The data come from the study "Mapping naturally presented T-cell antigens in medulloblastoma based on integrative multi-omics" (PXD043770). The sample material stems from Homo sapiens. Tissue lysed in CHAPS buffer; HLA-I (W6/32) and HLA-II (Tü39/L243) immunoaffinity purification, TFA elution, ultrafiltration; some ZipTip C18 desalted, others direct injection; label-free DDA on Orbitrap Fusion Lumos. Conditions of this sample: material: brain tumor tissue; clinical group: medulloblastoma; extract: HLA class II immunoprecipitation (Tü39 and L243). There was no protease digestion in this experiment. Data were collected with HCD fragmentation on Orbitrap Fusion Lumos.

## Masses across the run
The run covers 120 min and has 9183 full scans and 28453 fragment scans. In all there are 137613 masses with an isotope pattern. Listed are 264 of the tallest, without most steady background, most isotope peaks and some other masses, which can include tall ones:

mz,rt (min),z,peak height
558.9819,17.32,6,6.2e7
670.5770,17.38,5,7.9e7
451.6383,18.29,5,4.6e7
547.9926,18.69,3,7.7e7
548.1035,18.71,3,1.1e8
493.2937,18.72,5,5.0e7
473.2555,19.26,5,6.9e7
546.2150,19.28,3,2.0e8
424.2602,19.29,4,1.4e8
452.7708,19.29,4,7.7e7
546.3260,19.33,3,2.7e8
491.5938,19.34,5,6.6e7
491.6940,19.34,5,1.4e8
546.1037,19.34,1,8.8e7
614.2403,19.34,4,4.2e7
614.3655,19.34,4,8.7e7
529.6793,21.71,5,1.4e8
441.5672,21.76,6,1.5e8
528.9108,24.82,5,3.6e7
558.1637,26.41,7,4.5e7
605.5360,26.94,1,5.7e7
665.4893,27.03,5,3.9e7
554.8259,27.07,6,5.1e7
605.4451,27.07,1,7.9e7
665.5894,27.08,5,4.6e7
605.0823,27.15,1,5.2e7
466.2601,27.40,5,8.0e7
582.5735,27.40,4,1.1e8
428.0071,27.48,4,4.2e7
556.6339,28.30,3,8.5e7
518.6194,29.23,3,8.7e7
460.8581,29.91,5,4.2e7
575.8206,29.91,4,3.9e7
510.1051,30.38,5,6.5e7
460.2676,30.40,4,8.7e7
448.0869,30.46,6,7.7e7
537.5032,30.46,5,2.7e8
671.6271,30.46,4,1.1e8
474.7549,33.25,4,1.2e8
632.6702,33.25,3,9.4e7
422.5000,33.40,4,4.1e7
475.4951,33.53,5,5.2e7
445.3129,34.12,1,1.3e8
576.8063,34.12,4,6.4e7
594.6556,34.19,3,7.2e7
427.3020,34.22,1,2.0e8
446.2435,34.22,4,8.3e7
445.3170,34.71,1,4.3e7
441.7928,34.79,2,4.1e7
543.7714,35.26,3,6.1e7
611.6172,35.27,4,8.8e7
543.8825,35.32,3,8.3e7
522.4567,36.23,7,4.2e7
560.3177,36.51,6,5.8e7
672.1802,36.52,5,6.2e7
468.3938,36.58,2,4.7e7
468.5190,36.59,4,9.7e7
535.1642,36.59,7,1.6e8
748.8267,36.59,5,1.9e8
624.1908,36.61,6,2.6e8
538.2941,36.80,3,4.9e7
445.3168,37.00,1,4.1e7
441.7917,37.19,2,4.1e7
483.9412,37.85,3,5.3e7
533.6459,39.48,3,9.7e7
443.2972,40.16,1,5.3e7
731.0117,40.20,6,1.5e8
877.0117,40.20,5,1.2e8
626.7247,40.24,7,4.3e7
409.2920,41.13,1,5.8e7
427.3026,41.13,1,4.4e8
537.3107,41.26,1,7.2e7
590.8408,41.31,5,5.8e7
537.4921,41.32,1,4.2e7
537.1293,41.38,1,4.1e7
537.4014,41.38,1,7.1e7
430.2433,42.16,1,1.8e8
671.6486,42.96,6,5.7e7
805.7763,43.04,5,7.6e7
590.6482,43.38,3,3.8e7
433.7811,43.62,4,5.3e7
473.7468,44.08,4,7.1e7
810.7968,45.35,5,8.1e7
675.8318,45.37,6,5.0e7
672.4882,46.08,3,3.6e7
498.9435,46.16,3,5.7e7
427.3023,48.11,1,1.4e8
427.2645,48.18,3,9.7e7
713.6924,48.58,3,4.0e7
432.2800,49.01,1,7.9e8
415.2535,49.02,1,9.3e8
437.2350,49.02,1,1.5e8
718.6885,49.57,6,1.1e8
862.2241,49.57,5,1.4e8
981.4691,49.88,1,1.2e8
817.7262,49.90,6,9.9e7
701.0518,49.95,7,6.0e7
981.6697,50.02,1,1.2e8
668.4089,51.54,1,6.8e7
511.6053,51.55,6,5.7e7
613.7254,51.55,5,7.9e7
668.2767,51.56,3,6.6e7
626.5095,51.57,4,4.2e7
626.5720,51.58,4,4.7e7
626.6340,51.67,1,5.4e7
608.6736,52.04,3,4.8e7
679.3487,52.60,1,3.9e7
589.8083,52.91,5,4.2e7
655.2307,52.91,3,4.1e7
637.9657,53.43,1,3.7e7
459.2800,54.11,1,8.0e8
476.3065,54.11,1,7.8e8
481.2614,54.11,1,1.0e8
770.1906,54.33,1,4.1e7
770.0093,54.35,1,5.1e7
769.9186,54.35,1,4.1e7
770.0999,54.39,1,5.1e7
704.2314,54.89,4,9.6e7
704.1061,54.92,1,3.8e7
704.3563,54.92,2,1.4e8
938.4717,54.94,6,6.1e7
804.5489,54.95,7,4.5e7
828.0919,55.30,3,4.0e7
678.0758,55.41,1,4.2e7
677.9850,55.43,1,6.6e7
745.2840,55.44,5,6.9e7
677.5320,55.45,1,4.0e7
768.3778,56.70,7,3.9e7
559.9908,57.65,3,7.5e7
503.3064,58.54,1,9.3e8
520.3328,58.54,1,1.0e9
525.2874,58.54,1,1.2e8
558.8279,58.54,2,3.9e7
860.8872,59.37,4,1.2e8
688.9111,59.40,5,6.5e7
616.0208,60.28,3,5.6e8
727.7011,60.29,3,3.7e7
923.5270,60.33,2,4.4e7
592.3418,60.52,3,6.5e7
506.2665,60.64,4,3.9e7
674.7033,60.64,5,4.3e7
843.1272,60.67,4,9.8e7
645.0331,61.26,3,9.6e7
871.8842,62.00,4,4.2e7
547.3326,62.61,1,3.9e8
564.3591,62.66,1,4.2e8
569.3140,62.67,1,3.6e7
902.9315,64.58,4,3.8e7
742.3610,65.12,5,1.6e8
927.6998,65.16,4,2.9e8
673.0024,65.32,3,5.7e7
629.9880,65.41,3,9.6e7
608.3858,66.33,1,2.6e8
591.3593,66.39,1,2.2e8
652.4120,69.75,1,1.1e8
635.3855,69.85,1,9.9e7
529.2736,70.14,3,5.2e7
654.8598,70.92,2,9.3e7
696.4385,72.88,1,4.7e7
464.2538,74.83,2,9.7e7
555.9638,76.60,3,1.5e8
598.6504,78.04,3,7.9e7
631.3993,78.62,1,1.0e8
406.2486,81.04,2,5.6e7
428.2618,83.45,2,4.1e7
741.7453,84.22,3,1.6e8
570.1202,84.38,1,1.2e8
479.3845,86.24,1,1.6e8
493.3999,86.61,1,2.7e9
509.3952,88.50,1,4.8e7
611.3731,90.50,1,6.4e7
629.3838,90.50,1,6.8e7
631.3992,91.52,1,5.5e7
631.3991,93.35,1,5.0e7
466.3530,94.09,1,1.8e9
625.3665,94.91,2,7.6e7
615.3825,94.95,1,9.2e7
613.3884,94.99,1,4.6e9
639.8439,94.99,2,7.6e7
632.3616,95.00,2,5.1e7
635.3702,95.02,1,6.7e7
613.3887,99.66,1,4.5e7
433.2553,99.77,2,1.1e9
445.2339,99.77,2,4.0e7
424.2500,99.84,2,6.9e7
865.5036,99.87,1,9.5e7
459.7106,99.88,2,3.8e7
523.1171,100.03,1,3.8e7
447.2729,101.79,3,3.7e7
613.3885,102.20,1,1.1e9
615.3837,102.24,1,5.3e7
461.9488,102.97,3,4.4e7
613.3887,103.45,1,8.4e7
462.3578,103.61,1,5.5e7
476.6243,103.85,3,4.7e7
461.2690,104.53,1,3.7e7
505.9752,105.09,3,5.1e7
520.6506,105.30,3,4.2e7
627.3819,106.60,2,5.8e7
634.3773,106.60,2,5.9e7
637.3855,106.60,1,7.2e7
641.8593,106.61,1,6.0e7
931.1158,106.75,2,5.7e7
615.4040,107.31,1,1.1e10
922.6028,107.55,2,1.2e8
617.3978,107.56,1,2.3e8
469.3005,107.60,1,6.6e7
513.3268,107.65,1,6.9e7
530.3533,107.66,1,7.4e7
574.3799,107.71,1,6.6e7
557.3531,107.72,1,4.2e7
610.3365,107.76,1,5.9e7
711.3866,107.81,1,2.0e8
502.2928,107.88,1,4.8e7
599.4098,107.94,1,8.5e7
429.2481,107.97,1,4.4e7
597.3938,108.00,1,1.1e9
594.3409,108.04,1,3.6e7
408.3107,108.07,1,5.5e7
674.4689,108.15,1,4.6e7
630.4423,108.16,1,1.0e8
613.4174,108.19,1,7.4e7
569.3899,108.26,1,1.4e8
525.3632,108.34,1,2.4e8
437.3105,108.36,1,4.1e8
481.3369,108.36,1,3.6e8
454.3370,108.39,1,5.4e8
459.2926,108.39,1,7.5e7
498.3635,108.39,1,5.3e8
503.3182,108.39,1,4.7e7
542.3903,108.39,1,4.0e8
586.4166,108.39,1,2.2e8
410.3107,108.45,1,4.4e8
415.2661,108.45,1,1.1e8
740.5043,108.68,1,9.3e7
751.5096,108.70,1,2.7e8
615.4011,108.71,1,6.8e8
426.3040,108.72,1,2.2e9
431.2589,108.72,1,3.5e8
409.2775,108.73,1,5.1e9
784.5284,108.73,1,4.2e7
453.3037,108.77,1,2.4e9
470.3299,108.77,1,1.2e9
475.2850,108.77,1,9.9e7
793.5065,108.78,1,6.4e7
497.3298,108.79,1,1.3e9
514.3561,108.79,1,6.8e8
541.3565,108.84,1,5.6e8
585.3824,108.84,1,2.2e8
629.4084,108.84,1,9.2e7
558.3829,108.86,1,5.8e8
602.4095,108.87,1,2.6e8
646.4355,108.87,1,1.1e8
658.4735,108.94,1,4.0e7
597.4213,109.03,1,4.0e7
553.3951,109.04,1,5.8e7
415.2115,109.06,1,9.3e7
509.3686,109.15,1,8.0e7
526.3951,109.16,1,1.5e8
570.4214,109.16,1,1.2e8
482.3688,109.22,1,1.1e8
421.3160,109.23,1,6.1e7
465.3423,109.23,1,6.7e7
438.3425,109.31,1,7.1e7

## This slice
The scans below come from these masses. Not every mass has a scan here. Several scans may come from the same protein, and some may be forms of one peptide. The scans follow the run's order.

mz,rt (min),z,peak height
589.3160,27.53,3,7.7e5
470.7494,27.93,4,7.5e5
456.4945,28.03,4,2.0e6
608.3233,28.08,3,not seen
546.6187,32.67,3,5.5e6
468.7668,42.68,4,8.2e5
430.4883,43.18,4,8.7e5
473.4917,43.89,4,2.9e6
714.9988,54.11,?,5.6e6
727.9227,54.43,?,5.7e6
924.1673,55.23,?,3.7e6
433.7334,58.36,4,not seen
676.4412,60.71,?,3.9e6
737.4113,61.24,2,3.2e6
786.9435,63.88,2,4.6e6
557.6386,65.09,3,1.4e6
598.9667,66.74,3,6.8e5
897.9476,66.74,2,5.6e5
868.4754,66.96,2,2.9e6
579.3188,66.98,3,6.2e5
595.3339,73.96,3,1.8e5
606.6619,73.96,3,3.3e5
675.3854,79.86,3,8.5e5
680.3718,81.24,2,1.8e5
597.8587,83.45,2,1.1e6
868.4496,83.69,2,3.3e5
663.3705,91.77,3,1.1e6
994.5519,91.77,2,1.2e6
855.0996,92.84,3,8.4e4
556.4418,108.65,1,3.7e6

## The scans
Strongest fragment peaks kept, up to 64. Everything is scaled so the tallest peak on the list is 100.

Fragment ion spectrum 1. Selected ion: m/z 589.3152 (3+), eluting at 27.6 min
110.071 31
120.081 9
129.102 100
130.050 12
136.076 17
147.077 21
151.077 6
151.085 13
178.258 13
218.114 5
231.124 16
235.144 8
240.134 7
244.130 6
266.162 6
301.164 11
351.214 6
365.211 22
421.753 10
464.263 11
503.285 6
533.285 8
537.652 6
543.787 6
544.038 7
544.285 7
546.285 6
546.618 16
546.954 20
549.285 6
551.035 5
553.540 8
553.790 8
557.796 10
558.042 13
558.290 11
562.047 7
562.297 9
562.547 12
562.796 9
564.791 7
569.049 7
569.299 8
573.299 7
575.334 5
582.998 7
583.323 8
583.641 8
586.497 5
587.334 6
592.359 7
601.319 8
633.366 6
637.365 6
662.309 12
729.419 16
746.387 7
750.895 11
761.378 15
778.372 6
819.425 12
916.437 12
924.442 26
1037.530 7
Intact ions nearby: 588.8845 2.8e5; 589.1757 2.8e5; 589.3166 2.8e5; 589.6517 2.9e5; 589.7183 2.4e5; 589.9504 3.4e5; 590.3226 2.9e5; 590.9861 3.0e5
What each peak is: 110.071 (immonium H), 130.050 (y1-17), 136.076 (immonium Y), 147.077 (y1), 218.114 (y2), 266.162 (b2), 365.211 (b7^2), 421.753 (b8^2), 503.285 (b9^2), 546.618 (y15^3), 546.954 (y15^3 13C), 575.334 (b6-17), 583.641 (precursor-17^3), 592.359 (b6), 662.309 (y6), 729.419 (b7), 750.895 (y14^2), 761.378 (y7), 819.425 (y15^2), 924.442 (y8), 1037.530 (y9)
ID: KHGGVIHIYVDKNSAQ (confident)

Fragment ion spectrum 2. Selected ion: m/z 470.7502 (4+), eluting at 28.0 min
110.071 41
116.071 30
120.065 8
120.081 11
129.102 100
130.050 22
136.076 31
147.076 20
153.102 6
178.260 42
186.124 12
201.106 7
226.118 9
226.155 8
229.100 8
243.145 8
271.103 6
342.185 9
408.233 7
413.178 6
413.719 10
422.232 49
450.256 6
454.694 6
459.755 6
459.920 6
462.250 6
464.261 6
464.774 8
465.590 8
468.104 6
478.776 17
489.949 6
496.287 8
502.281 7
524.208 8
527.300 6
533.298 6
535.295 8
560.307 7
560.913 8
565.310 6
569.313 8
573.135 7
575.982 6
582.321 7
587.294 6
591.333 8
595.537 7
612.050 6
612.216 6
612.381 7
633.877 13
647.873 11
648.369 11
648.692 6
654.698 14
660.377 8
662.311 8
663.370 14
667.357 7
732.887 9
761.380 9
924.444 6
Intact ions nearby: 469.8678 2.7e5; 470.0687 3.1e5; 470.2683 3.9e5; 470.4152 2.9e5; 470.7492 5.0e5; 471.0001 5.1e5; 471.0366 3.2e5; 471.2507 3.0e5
Against scan 1, this peptide measures about 114.05 Da heavier. The peaks in common include scan 1's y1, y6, y7 and y8. Moved by the same mass, divided by the ion's charge: that scan's b7^2 to 422.232 (b8^2 here), b8^2 to 478.776 (b9^2 here), b9^2 to 560.307 (b10^2 here).
What each peak is: 110.071 (immonium H), 130.050 (y1-17), 136.076 (immonium Y), 147.076 (y1), 226.118 (b2-17), 243.145 (b2), 413.719 (b8-17^2), 422.232 (b8^2), 478.776 (b9^2), 527.300 (int(IHIY)), 560.307 (b10^2), 662.311 (y6), 667.357 (b12^2), 761.380 (y7), 924.444 (y8)
ID: NKHGGVIHIYVDKNSAQ (probable)

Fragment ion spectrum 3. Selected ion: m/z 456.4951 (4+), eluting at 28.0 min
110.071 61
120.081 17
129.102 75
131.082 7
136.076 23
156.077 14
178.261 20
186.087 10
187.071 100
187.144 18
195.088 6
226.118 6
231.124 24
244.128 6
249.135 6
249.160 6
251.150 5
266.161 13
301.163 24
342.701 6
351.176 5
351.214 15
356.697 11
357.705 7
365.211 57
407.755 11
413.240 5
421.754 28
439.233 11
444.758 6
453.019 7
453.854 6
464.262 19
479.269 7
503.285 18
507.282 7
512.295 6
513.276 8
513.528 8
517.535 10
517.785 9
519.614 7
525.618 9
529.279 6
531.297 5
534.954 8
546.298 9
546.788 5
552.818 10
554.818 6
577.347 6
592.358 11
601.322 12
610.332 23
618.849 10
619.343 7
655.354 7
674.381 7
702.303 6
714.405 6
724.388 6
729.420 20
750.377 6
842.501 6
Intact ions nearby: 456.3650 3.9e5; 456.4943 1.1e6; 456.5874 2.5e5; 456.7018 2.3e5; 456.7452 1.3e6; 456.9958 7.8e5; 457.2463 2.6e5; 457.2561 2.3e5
Relative to scan 1, this peptide measures about 57.03 Da heavier. The peaks in common include that scan's b2, b6, b7, b7^2, b8^2 and b9^2.
What each peak is: 110.071 (immonium H), 136.076 (immonium Y), 186.087 (y2-18), 187.071 (y2-17), 195.088 (int(HG)), 244.128 (int(DK)), 249.135 (b2-17), 251.150 (int(IH)), 266.161 (b2), 351.176 (int(HGGV)), 356.697 (b7-17^2), 365.211 (b7^2), 413.240 (b8-17^2), 421.754 (b8^2), 479.269 (b5), 503.285 (b9^2), 552.818 (b10^2), 592.358 (b6), 601.322 (b11-18^2), 610.332 (b11^2), 674.381 (b12^2), 702.303 (y7-17), 729.420 (b7), 842.501 (b8)
ID: KHGGVIHIYVDKNSAQG (confident)

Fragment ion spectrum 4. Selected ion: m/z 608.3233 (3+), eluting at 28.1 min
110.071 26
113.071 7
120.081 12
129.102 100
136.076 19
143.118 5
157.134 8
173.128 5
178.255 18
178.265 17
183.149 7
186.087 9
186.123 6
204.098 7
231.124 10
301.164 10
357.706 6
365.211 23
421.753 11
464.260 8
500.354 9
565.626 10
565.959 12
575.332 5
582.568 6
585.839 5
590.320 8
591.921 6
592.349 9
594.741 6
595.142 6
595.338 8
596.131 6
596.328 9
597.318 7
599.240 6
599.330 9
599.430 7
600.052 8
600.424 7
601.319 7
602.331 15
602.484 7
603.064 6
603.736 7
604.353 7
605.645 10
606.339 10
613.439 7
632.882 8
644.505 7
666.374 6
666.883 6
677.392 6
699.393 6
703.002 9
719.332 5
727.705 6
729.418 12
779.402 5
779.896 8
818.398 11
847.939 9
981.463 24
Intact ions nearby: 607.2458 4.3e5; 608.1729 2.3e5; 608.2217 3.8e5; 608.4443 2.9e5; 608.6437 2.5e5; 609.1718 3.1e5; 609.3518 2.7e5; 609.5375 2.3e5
The same neutral mass as scan 3, at another charge and at about the same time. Recurring here: scan 3's b7, b7^2 and b8^2.
What each peak is: 110.071 (immonium H), 136.076 (immonium Y), 186.087 (y2-18), 204.098 (y2), 365.211 (b7^2), 421.753 (b8^2), 565.626 (y16^3), 565.959 (y16^3 13C), 575.332 (b6-17), 719.332 (y7), 729.418 (b7), 779.402 (y15^2), 818.398 (y8), 847.939 (y16^2), 981.463 (y9)
ID: KHGGVIHIYVDKNSAQG (confident)

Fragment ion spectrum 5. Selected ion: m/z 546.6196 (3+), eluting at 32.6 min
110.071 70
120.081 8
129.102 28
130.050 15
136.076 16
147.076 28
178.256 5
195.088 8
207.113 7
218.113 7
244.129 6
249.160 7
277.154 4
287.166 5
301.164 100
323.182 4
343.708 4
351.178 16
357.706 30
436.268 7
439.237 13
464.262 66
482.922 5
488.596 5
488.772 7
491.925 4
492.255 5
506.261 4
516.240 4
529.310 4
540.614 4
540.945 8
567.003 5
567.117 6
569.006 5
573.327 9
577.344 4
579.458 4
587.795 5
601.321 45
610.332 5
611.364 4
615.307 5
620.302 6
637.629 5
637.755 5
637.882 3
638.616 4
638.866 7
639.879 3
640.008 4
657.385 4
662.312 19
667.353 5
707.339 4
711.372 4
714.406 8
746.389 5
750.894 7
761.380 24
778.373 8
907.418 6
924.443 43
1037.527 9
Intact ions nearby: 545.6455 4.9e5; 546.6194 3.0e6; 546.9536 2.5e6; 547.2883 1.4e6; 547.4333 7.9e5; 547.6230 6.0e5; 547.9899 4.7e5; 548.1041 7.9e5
Compared with scan 1, the neutral mass is about 128.09 Da lighter. The peaks in common include that scan's y1, y2, y6, y7, y8, y9 and y14^2. Shifted by that mass, divided by the ion's charge: scan 1's b6 to 464.262 (b5 here), b7 to 601.321 (b6 here), b7^2 to 301.164 (b6^2 here), b8^2 to 357.706 (b7^2 here), b9^2 to 439.237 (b8^2 here).
What each peak is: 110.071 (immonium H), 130.050 (y1-17), 136.076 (immonium Y), 147.076 (y1), 195.088 (b2), 218.113 (y2), 244.129 (int(DK)), 249.160 (int(IY-28)), 277.154 (int(IY)), 301.164 (b6^2), 323.182 (a4), 351.178 (b4), 357.706 (b7^2), 436.268 (a5), 439.237 (b8^2), 464.262 (b5), 488.772 (b9^2), 506.261 (int(YVDK)), 540.614 (precursor-18^3), 540.945 (precursor-17^3), 573.327 (a6), 587.795 (y10^2), 601.321 (b6), 610.332 (b11^2), 662.312 (y6), 667.353 (b12^2), 714.406 (b7), 746.389 (b14^2), 750.894 (y14^2), 761.380 (y7), 907.418 (y8-17), 924.443 (y8), 1037.527 (y9)
ID: HGGVIHIYVDKNSAQ (confident)

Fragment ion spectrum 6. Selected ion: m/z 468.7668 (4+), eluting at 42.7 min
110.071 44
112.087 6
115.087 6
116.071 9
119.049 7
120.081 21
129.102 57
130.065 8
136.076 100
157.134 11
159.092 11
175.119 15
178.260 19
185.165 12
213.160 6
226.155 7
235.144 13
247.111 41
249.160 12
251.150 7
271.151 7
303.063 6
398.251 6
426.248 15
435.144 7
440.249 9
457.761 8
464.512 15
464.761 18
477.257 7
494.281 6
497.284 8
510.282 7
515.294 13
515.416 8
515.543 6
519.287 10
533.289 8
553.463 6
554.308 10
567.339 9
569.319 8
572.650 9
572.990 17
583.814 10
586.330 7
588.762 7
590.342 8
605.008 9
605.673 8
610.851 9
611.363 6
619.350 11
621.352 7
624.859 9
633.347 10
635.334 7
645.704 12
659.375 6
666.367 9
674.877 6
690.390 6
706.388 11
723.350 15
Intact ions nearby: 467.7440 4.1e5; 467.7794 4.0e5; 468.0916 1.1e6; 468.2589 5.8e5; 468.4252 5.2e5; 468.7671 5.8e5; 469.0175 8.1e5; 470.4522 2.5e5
What each peak is: 112.087 (immonium R-17), 136.076 (immonium Y), 159.092 (immonium W), 175.119 (y1), 271.151 (b2), 398.251 (int(RQI)), 440.249 (b7^2), 464.512 (precursor-17^4), 464.761 (precursor-17^4 13C), 477.257 (y3-17), 494.281 (y3), 497.284 (y7^2), 533.289 (b8^2), 554.308 (y8^2), 572.650 (y13^3), 572.990 (y13^3 13C), 583.814 (b9^2), 590.342 (y4-17), 610.851 (y9^2), 633.347 (b10^2), 635.334 (b5-17), 666.367 (y10-17^2), 674.877 (y10^2)
ID: RNPRQINWTVLYRR (confident)

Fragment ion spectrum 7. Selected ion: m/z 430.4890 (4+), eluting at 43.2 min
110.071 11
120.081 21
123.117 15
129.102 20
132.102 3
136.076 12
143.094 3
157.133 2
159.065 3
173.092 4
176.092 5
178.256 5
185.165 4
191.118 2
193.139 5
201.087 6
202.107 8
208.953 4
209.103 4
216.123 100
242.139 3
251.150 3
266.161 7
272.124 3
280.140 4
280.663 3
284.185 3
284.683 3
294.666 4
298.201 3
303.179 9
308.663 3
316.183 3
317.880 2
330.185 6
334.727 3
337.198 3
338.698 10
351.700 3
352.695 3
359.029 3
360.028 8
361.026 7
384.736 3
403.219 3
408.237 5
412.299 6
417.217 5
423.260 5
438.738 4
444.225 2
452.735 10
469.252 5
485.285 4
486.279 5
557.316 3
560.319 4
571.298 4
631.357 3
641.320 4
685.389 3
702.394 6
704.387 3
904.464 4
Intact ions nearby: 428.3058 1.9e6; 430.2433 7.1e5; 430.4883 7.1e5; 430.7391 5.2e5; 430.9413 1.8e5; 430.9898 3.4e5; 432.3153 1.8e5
What each peak is: 110.071 (immonium H), 120.081 (immonium F), 132.102 (y1), 136.076 (immonium Y), 272.124 (int(AEA)), 280.140 (int(AAH)), 280.663 (y4^2), 308.663 (b5-17^2), 316.183 (y5^2), 337.198 (int(AHK)), 351.700 (y6^2), 352.695 (b6^2), 408.237 (int(AAHK)), 417.217 (b7^2), 423.260 (y3), 444.225 (b8-17^2), 452.735 (b8^2), 469.252 (b4-17), 486.279 (b4), 560.319 (y4), 631.357 (y5), 702.394 (y6), 704.387 (b6), 904.464 (b8)
ID: RKSNFAEALAAHKYL (confident)

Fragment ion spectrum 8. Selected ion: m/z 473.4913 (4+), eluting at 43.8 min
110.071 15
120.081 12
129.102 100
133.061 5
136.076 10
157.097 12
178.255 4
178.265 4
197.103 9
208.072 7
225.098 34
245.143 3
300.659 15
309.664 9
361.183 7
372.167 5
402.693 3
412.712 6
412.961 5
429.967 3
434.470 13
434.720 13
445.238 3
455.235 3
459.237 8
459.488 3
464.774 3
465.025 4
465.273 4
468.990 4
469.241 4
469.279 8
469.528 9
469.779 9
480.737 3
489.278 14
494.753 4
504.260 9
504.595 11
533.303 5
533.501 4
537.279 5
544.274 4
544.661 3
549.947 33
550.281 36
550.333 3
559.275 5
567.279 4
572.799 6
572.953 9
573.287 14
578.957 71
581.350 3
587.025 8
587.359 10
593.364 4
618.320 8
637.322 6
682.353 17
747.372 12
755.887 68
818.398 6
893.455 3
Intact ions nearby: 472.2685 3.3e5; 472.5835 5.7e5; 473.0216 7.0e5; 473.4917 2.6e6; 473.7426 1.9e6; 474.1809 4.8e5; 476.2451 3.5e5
What each peak is: 110.071 (immonium H), 120.081 (immonium F), 129.102 (a2), 157.097 (b2), 197.103 (int(SH-28)), 225.098 (int(SH)), 245.143 (y4^2), 300.659 (y5-18^2), 309.664 (y5^2), 361.183 (y3), 372.167 (int(SHF)), 412.712 (y13^4), 412.961 (y13^4 13C), 434.470 (y14^4), 434.720 (y14^4 13C), 455.235 (y11^3), 459.237 (y15^4), 459.488 (y15^4 13C), 468.990 (precursor-18^4), 469.241 (precursor-18^4 13C), 480.737 (b8^2), 489.278 (y4), 504.260 (y12^3), 504.595 (y12^3 13C), 537.279 (b9^2), 549.947 (y13^3), 550.281 (y13^3 13C), 572.799 (b10^2), 578.957 (y14^3), 618.320 (y5), 637.322 (b11^2), 682.353 (y11^2), 755.887 (y12^2), 818.398 (y7)
ID: GVSHFFRELAEEKREG (confident)

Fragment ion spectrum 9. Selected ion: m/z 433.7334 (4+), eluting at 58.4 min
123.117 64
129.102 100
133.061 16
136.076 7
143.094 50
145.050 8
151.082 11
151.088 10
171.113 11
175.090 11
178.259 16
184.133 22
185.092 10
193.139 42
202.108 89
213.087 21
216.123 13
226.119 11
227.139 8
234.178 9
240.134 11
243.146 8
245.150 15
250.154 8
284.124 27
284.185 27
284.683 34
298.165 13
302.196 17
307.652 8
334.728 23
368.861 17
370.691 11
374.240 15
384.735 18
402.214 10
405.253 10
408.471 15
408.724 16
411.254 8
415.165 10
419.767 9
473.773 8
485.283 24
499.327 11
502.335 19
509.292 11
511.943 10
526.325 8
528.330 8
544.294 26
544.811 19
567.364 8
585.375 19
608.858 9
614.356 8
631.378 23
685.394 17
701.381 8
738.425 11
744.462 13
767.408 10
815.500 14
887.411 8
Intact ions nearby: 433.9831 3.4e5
What each peak is: 133.061 (y1), 171.113 (a2), 374.240 (y3), 408.471 (y15^4), 408.724 (y15^4 13C), 473.773 (y8^2), 502.335 (y4), 509.292 (y9^2), 511.943 (y14^3), 544.294 (y15^3), 544.811 (y10^2), 608.858 (y11^2), 614.356 (y5-17), 631.378 (y5), 701.381 (y13-17^2), 744.462 (y6), 767.408 (y14^2), 815.500 (y7)
ID: TPDAMKAAMALEKKLN (confident)

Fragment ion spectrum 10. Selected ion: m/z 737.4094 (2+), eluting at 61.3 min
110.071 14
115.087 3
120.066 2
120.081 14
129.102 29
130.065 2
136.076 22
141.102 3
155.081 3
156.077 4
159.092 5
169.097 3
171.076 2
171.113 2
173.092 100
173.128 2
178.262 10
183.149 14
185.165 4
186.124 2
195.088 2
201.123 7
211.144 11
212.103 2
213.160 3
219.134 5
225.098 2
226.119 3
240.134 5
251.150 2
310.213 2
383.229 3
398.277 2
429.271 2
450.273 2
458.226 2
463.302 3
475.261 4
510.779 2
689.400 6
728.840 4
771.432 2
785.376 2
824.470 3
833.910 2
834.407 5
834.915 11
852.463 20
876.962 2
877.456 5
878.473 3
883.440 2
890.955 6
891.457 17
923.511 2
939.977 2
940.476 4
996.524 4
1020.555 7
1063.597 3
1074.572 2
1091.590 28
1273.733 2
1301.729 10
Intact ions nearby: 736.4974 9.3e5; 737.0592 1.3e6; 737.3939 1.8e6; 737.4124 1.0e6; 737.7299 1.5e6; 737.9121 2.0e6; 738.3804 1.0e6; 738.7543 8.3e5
What each peak is: 136.076 (immonium Y), 155.081 (y2-18), 169.097 (b2-17), 173.092 (y2), 183.149 (int(PL-28)), 185.165 (int(VI-28)), 186.124 (b2), 211.144 (int(PL)), 213.160 (int(VI)), 240.134 (int(PAA)), 383.229 (y4), 398.277 (b4), 450.273 (int(PAAPL)), 475.261 (b8^2), 510.779 (b9^2), 689.400 (b6), 824.470 (a7), 852.463 (b7), 1020.555 (b9), 1063.597 (a10), 1074.572 (b10-17), 1091.590 (b10), 1273.733 (a12), 1301.729 (b12)
ID: KGVIQYYPAAPLPG (confident)

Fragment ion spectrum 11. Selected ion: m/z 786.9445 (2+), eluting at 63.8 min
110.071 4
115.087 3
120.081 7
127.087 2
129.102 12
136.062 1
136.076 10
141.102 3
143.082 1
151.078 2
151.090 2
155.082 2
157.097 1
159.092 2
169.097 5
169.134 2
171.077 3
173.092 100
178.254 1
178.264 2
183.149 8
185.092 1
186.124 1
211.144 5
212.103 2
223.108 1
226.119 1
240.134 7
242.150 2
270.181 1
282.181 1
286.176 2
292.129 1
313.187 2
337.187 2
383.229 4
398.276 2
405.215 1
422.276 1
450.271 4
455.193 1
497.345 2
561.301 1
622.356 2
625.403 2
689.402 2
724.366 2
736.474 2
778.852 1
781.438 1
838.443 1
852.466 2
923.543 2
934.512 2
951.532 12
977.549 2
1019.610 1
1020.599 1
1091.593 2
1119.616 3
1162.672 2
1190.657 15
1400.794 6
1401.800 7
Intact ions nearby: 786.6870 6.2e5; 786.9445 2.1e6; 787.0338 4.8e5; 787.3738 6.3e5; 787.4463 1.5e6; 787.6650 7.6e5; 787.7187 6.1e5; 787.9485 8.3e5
Compared with scan 10, the neutral mass is about 99.07 Da heavier. Recurring here: scan 10's y2 and y4. Shifted by that mass: scan 10's b4 to 497.345 (b5 here), b7 to 951.532 (b8 here), b9 to 1119.616 (b10 here), b10 to 1190.657 (b11 here), b12 to 1400.794 (b13 here).
What each peak is: 115.087 (int(AA-28)), 129.102 (int(GV-28)), 136.076 (immonium Y), 141.102 (int(PA-28)), 143.082 (int(AA)), 155.082 (y2-18), 157.097 (int(GV)), 169.097 (int(PA)), 173.092 (y2), 186.124 (int(KG)), 211.144 (b2-17), 240.134 (int(PAA)), 242.150 (int(IQ)), 270.181 (int(GVI)), 282.181 (int(APL)), 286.176 (y3), 292.129 (int(QY)), 337.187 (int(PAAP)), 383.229 (y4), 398.276 (int(KGVI)), 405.215 (int(IQY)), 450.271 (int(PAAPL)), 455.193 (int(QYY)), 497.345 (b5), 622.356 (y7), 625.403 (b6), 934.512 (b8-17), 951.532 (b8), 1119.616 (b10), 1190.657 (b11), 1400.794 (b13), 1401.800 (b13 13C)
ID: VKGVIQYYPAAPLPG (confident)

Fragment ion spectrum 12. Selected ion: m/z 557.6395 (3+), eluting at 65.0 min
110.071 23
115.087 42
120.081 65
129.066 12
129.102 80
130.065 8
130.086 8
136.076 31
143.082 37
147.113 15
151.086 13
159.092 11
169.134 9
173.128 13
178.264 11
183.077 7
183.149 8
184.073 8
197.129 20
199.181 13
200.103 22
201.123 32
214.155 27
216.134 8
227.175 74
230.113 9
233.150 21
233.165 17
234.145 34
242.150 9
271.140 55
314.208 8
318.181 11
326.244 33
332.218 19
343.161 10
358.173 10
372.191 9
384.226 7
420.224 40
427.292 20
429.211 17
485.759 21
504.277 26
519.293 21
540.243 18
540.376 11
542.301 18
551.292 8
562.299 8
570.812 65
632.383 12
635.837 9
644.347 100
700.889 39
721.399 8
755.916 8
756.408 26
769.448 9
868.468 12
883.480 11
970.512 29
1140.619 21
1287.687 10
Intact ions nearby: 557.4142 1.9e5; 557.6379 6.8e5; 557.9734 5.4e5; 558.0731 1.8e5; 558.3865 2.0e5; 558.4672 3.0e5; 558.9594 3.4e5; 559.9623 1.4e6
What each peak is: 110.071 (immonium H), 115.087 (a2), 120.081 (immonium F), 129.102 (y1-18), 130.086 (y1-17), 143.082 (b2), 147.113 (y1), 159.092 (immonium W), 173.128 (int(LS-28)), 200.103 (int(AQ)), 201.123 (int(LS)), 214.155 (int(QI-28)), 216.134 (y2-18), 234.145 (y2), 242.150 (int(QI)), 271.140 (b3), 318.181 (int(IFG)), 372.191 (int(GLSN)), 384.226 (b4), 420.224 (y3), 485.759 (y8^2), 519.293 (y4), 542.301 (y9^2), 562.299 (y10-17^2), 570.812 (y10^2), 632.383 (y5), 635.837 (y11-17^2), 644.347 (y11^2), 700.889 (y12^2), 755.916 (y13-18^2), 756.408 (y13-17^2), 883.480 (y7), 970.512 (y8), 1140.619 (y10), 1287.687 (y11)
ID: AAQIFGLSNHLVWSK (confident)

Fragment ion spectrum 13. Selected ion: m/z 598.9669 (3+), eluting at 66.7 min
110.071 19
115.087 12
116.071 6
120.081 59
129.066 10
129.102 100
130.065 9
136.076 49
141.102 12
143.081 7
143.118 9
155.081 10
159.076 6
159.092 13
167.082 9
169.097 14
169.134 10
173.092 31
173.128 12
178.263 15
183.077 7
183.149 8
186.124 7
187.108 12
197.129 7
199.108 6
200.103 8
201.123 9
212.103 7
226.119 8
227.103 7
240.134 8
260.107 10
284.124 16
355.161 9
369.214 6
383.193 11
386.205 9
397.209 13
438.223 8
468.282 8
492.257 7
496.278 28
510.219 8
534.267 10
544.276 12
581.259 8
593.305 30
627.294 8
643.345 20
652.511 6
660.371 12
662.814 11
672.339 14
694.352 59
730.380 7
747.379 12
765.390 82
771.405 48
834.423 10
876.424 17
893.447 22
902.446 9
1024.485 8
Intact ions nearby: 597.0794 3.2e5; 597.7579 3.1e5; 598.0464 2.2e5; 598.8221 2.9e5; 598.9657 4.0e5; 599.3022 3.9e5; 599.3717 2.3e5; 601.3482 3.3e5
What each peak is: 120.081 (immonium F), 136.076 (immonium Y), 141.102 (int(PA-28)), 155.081 (y2-18), 169.097 (int(PA)), 169.134 (a2), 173.092 (y2), 197.129 (b2), 200.103 (int(QA)), 260.107 (int(QM)), 284.124 (int(PAD)), 383.193 (b4), 397.209 (int(PADI)), 438.223 (y8-18^2), 468.282 (a5), 492.257 (y4), 496.278 (b5), 544.276 (int(PADIF)), 593.305 (y5), 643.345 (b6), 672.339 (int(PADIFQ)), 694.352 (y6), 730.380 (b13^2), 747.379 (y7-18), 765.390 (y7), 771.405 (b7), 876.424 (y8-17), 893.447 (y8), 902.446 (b8), 1024.485 (y9)
ID: VPADIFQMQATTRYPG (confident)

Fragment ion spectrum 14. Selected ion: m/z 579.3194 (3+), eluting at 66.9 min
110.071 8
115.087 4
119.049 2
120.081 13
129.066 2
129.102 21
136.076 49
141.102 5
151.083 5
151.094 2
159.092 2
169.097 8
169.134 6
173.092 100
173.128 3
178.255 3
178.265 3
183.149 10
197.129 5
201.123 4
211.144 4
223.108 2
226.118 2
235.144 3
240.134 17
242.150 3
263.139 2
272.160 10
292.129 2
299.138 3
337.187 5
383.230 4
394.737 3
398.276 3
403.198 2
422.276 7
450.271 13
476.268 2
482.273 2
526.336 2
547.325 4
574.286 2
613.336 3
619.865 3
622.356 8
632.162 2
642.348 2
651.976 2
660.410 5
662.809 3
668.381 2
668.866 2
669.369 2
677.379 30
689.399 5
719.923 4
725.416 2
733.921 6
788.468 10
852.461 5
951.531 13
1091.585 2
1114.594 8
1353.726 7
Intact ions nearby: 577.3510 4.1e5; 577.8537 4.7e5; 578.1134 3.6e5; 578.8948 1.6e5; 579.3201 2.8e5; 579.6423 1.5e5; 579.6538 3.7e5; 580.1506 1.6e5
Against scan 11, the neutral mass is about 163.06 Da heavier. Recurring here: that scan's y2, y4 and y7. Shifted by that mass: that scan's b5 to 660.410 (b6 here), b6 to 788.468 (b7 here), b8 to 1114.594 (b9 here), b11 to 1353.726 (b12 here).
What each peak is: 136.076 (immonium Y), 141.102 (int(PA-28)), 169.097 (int(PA)), 173.092 (y2), 183.149 (int(PL-28)), 211.144 (int(PL)), 235.144 (a2), 240.134 (int(PAA)), 242.150 (int(IQ)), 263.139 (b2), 292.129 (int(QY)), 337.187 (int(PAAP)), 383.230 (y4), 394.737 (b7^2), 398.276 (int(KGVI)), 403.198 (int(YPAA)), 450.271 (int(PAAPL)), 476.268 (b8^2), 547.325 (b5), 622.356 (y7), 660.410 (b6), 788.468 (b7), 951.531 (b8), 1114.594 (b9), 1353.726 (b12)
ID: YVKGVIQYYPAAPLPG (confident)

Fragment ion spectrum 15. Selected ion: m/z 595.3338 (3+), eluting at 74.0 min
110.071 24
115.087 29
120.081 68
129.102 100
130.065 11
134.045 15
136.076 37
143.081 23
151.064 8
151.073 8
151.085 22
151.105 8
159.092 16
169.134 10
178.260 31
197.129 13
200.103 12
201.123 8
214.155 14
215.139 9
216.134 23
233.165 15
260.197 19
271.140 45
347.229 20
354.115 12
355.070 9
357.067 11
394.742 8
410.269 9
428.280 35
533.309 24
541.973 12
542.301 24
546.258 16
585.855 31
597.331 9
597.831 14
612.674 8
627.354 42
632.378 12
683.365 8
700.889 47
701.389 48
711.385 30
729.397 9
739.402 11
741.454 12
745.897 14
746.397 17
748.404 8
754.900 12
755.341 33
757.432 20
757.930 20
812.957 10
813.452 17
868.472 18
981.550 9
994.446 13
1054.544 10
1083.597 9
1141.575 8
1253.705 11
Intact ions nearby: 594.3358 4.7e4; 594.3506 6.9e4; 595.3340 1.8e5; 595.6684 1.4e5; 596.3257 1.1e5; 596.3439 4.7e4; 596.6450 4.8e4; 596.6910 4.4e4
Against scan 12, the neutral mass is about 113.08 Da heavier. Shared peaks include that scan's b2 and b3. Moved by the same mass: that scan's y1 to 260.197 (y2 here), y2 to 347.229 (y3 here), y3 to 533.309 (y4 here), y4 to 632.378 (y5 here), y8 to 1083.597 (y9 here).
What each peak is: 110.071 (immonium H), 115.087 (a2), 120.081 (immonium F), 143.081 (b2), 159.092 (immonium W), 260.197 (y2), 271.140 (b3), 347.229 (y3), 533.309 (y4), 542.301 (y9^2), 627.354 (y11^2), 632.378 (y5), 700.889 (y12^2), 701.389 (y12^2 13C), 757.432 (y13^2), 757.930 (y13^2 13C), 1083.597 (y9), 1253.705 (y11)
ID: AAQIFGLSNHLVWSKL (confident)

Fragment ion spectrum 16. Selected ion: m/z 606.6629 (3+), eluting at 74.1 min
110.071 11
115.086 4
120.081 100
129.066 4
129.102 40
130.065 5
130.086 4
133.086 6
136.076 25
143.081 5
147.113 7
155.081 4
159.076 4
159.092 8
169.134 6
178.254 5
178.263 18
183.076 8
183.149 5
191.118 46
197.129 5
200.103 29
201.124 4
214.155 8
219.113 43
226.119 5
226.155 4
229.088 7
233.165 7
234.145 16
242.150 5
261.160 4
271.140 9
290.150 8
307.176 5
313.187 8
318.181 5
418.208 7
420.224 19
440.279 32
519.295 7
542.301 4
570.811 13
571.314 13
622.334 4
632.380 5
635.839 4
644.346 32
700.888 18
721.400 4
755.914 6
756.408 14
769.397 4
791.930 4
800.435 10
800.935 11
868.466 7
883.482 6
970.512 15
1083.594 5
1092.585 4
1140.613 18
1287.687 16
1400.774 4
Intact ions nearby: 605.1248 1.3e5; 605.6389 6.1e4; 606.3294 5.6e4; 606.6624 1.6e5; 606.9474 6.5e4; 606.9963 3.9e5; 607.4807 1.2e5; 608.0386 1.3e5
Against scan 12, this peptide measures about 147.07 Da heavier. Recurring here: that scan's y7, y8, y9^2, y10, y10^2, y11, y11^2 and y12^2. Shifted by that mass: scan 12's b2 to 290.150 (b3 here), b3 to 418.208 (b4 here).
What each peak is: 110.071 (immonium H), 115.086 (int(AA-28)), 120.081 (immonium F), 129.102 (y1-18), 130.086 (y1-17), 143.081 (int(AA)), 147.113 (y1), 159.092 (immonium W), 191.118 (a2), 200.103 (int(AQ)), 201.124 (int(LS)), 214.155 (int(QI-28)), 219.113 (b2), 233.165 (int(IF-28)), 234.145 (y2), 242.150 (int(QI)), 261.160 (int(IF)), 271.140 (int(AAQ)), 290.150 (b3), 313.187 (int(AQI)), 318.181 (int(IFG)), 418.208 (b4), 420.224 (y3), 519.295 (y4), 542.301 (y9^2), 570.811 (y10^2), 571.314 (y10^2 13C), 632.380 (y5), 635.839 (y11-17^2), 644.346 (y11^2), 700.888 (y12^2), 755.914 (y13-18^2), 756.408 (y13-17^2), 800.435 (y14^2), 800.935 (y14^2 13C), 883.482 (y7), 970.512 (y8), 1083.594 (y9), 1140.613 (y10), 1287.687 (y11), 1400.774 (y12)
ID: FAAQIFGLSNHLVWSK (confident)

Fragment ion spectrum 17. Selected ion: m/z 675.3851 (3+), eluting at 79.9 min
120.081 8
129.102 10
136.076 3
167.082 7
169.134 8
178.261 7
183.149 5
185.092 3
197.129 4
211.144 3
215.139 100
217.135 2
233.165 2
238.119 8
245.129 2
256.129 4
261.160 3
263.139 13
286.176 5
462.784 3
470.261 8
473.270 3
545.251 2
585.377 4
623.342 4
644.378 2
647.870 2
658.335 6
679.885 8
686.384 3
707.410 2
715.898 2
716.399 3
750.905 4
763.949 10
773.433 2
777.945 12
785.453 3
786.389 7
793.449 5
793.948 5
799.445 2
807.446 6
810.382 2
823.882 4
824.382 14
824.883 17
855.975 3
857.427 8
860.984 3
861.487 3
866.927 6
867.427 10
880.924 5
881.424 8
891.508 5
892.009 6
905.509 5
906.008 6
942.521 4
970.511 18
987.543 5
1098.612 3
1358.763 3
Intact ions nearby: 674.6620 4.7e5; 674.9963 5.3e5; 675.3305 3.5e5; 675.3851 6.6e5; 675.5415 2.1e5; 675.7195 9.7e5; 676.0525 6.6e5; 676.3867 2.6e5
What each peak is: 120.081 (immonium F), 167.082 (int(PS-18)), 183.149 (int(LP-28)), 185.092 (int(PS)), 197.129 (y2-18), 211.144 (int(LP)), 215.139 (y2), 233.165 (int(FL-28)), 238.119 (int(PSA-18)), 256.129 (int(PSA)), 261.160 (int(FL)), 286.176 (y3), 470.261 (y5), 545.251 (b4), 623.342 (b10^2), 658.335 (b5), 679.885 (b11^2), 777.945 (b13^2), 786.389 (b6), 857.427 (b7), 860.984 (b15-18^2), 861.487 (b15-18^2 13C), 905.509 (b16^2), 906.008 (b16^2 13C), 942.521 (a8), 970.511 (b8), 1098.612 (b9), 1358.763 (b11)
ID: ERQMLQALKFLPVPSAPV (confident)

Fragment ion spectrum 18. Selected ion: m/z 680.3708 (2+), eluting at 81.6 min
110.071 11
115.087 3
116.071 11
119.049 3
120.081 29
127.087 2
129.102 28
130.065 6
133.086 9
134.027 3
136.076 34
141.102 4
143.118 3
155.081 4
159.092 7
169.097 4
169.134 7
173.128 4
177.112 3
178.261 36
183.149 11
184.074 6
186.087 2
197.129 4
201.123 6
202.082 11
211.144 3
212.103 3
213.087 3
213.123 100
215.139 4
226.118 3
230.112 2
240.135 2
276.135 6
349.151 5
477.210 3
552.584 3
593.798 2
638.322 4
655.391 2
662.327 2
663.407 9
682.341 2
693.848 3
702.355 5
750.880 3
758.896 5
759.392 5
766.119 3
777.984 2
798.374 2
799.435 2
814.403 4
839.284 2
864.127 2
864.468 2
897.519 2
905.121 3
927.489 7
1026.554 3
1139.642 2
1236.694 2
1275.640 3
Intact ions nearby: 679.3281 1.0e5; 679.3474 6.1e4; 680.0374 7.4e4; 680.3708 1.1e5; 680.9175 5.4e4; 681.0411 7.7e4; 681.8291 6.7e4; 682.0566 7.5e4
What each peak is: nothing assigned
ID: unidentified

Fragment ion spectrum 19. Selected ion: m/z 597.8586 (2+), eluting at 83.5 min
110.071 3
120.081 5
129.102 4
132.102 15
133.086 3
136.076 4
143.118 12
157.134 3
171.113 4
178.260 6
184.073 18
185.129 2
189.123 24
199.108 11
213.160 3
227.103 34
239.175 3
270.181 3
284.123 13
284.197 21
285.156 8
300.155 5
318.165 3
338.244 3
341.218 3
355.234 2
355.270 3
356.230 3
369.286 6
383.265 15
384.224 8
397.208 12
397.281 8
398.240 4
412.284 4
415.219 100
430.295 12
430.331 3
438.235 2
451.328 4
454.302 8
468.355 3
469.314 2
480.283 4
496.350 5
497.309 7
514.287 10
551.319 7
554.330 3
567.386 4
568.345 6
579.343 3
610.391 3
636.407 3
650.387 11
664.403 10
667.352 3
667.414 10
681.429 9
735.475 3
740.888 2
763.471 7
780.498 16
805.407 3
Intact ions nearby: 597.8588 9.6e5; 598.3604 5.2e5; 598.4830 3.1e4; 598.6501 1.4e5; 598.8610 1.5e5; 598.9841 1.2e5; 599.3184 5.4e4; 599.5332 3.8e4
What each peak is: 132.102 (y1), 143.118 (a2), 171.113 (b2), 189.123 (y2), 199.108 (int(PE-28)), 213.160 (int(IV)), 227.103 (int(PE)), 284.123 (int(PEG)), 284.197 (b3), 285.156 (int(VAN)), 300.155 (y3-18), 318.165 (y3), 369.286 (a4), 383.265 (int(GIIV)), 384.224 (int(VANV)), 397.208 (y4-18), 397.281 (b4), 398.240 (int(IVAN)), 415.219 (y4), 468.355 (a5), 496.350 (b5), 514.287 (y5), 567.386 (b6), 664.403 (b7-17), 681.429 (b7), 763.471 (b8-17), 780.498 (b8)
ID: IGIIVANVPEGL (confident)

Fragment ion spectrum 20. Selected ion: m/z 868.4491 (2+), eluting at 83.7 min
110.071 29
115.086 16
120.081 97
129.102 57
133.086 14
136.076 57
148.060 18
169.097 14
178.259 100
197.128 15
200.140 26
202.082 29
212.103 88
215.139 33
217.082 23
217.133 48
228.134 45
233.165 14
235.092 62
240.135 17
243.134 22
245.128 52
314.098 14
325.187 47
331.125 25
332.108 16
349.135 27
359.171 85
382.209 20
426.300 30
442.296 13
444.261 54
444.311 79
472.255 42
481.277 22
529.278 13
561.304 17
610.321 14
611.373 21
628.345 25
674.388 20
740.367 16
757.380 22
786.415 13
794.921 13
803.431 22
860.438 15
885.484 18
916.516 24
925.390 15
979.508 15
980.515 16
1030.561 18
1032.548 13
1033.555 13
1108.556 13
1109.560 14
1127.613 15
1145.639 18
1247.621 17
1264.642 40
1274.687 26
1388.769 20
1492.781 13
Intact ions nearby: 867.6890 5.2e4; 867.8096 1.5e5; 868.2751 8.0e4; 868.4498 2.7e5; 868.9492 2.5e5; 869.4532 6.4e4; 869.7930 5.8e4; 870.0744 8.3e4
What each peak is: 120.081 (immonium F), 148.060 (y1), 200.140 (int(NI-28)), 202.082 (int(NS)), 212.103 (int(PN)), 215.139 (int(LE-28)), 217.082 (y2-18), 217.133 (a2), 228.134 (int(NI)), 235.092 (y2), 243.134 (int(LE)), 245.128 (b2), 325.187 (int(PNI)), 331.125 (y3-18), 332.108 (y3-17), 349.135 (y3), 359.171 (b3), 382.209 (int(PNIG)), 444.261 (a4), 472.255 (b4), 481.277 (int(PNIGV)), 529.278 (b5), 610.321 (int(PNIGVE)), 628.345 (b6), 740.367 (b7-17), 786.415 (b14-17^2), 794.921 (b14^2), 885.484 (b8), 979.508 (y8), 980.515 (y8 13C), 1032.548 (b9), 1033.555 (b9 13C), 1108.556 (y9), 1109.560 (y9 13C), 1145.639 (b10), 1247.621 (y11-17), 1264.642 (y11), 1274.687 (b11)
ID: FPNIGVEKFLELNSE (confident)

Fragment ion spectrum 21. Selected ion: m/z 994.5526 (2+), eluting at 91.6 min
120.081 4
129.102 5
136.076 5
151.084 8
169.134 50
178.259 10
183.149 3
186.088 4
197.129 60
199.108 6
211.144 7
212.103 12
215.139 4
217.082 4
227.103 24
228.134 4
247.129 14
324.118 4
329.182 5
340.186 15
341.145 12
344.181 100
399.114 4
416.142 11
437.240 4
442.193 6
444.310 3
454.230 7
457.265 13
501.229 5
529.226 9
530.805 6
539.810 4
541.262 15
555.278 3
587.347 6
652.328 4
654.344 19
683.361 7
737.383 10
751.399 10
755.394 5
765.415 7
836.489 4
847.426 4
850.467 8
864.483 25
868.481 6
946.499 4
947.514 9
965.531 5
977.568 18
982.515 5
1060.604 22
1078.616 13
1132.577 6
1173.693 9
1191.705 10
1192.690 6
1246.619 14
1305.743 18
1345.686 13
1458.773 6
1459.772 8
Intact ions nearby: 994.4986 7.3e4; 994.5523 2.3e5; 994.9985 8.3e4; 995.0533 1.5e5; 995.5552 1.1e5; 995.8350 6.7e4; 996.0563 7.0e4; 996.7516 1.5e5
What each peak is: 183.149 (a2), 211.144 (b2), 247.129 (y2), 329.182 (int(TIN)), 340.186 (int(IPE)), 341.145 (int(NPE)), 344.181 (y3), 437.240 (int(PIPE)), 442.193 (int(PESQ)), 454.230 (int(INPE)), 457.265 (y4), 541.262 (int(PESQV)), 652.328 (int(PIPESQ)), 654.344 (int(PESQVI)), 683.361 (y6), 765.415 (b7), 836.489 (a8), 864.483 (b8), 977.568 (b9), 1060.604 (b10-18), 1078.616 (b10), 1173.693 (b11-18), 1191.705 (b11), 1305.743 (b12)
ID: LPIPESQVITINPELPVE (confident)

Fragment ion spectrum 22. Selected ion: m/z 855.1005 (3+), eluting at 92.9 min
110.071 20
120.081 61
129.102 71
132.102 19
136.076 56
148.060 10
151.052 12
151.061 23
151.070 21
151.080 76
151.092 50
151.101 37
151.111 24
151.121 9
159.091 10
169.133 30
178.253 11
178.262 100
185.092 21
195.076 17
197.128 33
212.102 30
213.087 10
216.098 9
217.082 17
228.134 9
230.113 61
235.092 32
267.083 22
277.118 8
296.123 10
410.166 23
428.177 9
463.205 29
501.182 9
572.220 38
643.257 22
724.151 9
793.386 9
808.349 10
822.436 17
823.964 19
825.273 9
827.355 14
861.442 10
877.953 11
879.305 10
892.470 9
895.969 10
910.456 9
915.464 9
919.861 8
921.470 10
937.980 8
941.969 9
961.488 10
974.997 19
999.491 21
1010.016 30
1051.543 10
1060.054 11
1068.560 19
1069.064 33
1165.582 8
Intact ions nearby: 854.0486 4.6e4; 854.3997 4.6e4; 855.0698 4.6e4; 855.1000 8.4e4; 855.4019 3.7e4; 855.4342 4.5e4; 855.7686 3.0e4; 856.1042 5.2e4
What each peak is: 120.081 (immonium F), 148.060 (y1), 185.092 (a2), 195.076 (b2-18), 213.087 (b2), 217.082 (y2-18), 235.092 (y2), 296.123 (b3-18), 410.166 (b4-18), 428.177 (b4), 921.470 (b16-18^2), 937.980 (y16-17^2), 1051.543 (b18^2), 1060.054 (y18-17^2), 1068.560 (y18^2), 1069.064 (y18^2 13C)
ID: DPTNPFRFPNIGVEKFLELNSE (possible)

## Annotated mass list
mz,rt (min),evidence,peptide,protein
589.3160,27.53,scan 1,KHGGVIHIYVDKNSAQ,RBM39
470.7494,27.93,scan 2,NKHGGVIHIYVDKNSAQ,RBM39
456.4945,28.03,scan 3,KHGGVIHIYVDKNSAQG,RBM39
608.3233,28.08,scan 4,KHGGVIHIYVDKNSAQG,RBM39
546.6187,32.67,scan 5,HGGVIHIYVDKNSAQ,RBM39
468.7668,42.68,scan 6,RNPRQINWTVLYRR,RPL24
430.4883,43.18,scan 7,RKSNFAEALAAHKYL,P4HB
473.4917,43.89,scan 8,GVSHFFRELAEEKREG,FTL
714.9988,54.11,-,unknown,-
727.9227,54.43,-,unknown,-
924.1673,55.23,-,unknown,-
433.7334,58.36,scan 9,TPDAMKAAMALEKKLN,FTL
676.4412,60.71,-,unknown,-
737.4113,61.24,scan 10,KGVIQYYPAAPLPG,GALK1
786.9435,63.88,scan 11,VKGVIQYYPAAPLPG,GALK1
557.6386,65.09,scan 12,AAQIFGLSNHLVWSK,PAICS
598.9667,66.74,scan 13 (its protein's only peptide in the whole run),VPADIFQMQATTRYPG,FBLN5 (rests on one peptide)
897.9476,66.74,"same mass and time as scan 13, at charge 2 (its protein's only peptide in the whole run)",VPADIFQMQATTRYPG,FBLN5 (rests on one peptide)
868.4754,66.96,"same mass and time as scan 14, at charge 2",YVKGVIQYYPAAPLPG,GALK1
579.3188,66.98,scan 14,YVKGVIQYYPAAPLPG,GALK1
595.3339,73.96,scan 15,AAQIFGLSNHLVWSKL,PAICS
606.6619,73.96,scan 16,FAAQIFGLSNHLVWSK,PAICS
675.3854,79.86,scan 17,ERQMLQALKFLPVPSAPV,FSD1
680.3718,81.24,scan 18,unknown,-
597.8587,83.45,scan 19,IGIIVANVPEGL,ATP1A1 (or a close relative)
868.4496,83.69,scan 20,FPNIGVEKFLELNSE,ADAM10
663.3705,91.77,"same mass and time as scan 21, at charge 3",LPIPESQVITINPELPVE,PGLS
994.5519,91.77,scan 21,LPIPESQVITINPELPVE,PGLS
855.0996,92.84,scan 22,DPTNPFRFPNIGVEKFLELNSE (uncertain),"ADAM10, if the peptide is right"
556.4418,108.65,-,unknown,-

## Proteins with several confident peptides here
- Scans 1, 2, 3, 4 and 5: 4 peptides of RNA-binding protein 39 (RBM39, Q14498). These scans cover residues 455-472 of its 530 residues.
- Scans 8 and 9: 2 peptides of Ferritin light chain (FTL, P02792). These scans cover residues 47-62 and 93-108 of its 175 residues.
- Scans 10, 11 and 14: 3 peptides of Galactokinase (GALK1, P51570). These scans cover residues 109-124 of its 392 residues.
- Scans 12, 15 and 16: 3 peptides of Bifunctional phosphoribosylaminoimidazole carboxylase/phosphoribosylaminoimidazole succinocarboxamide synthetase (PAICS, P22234). These scans cover residues 386-402 of its 425 residues.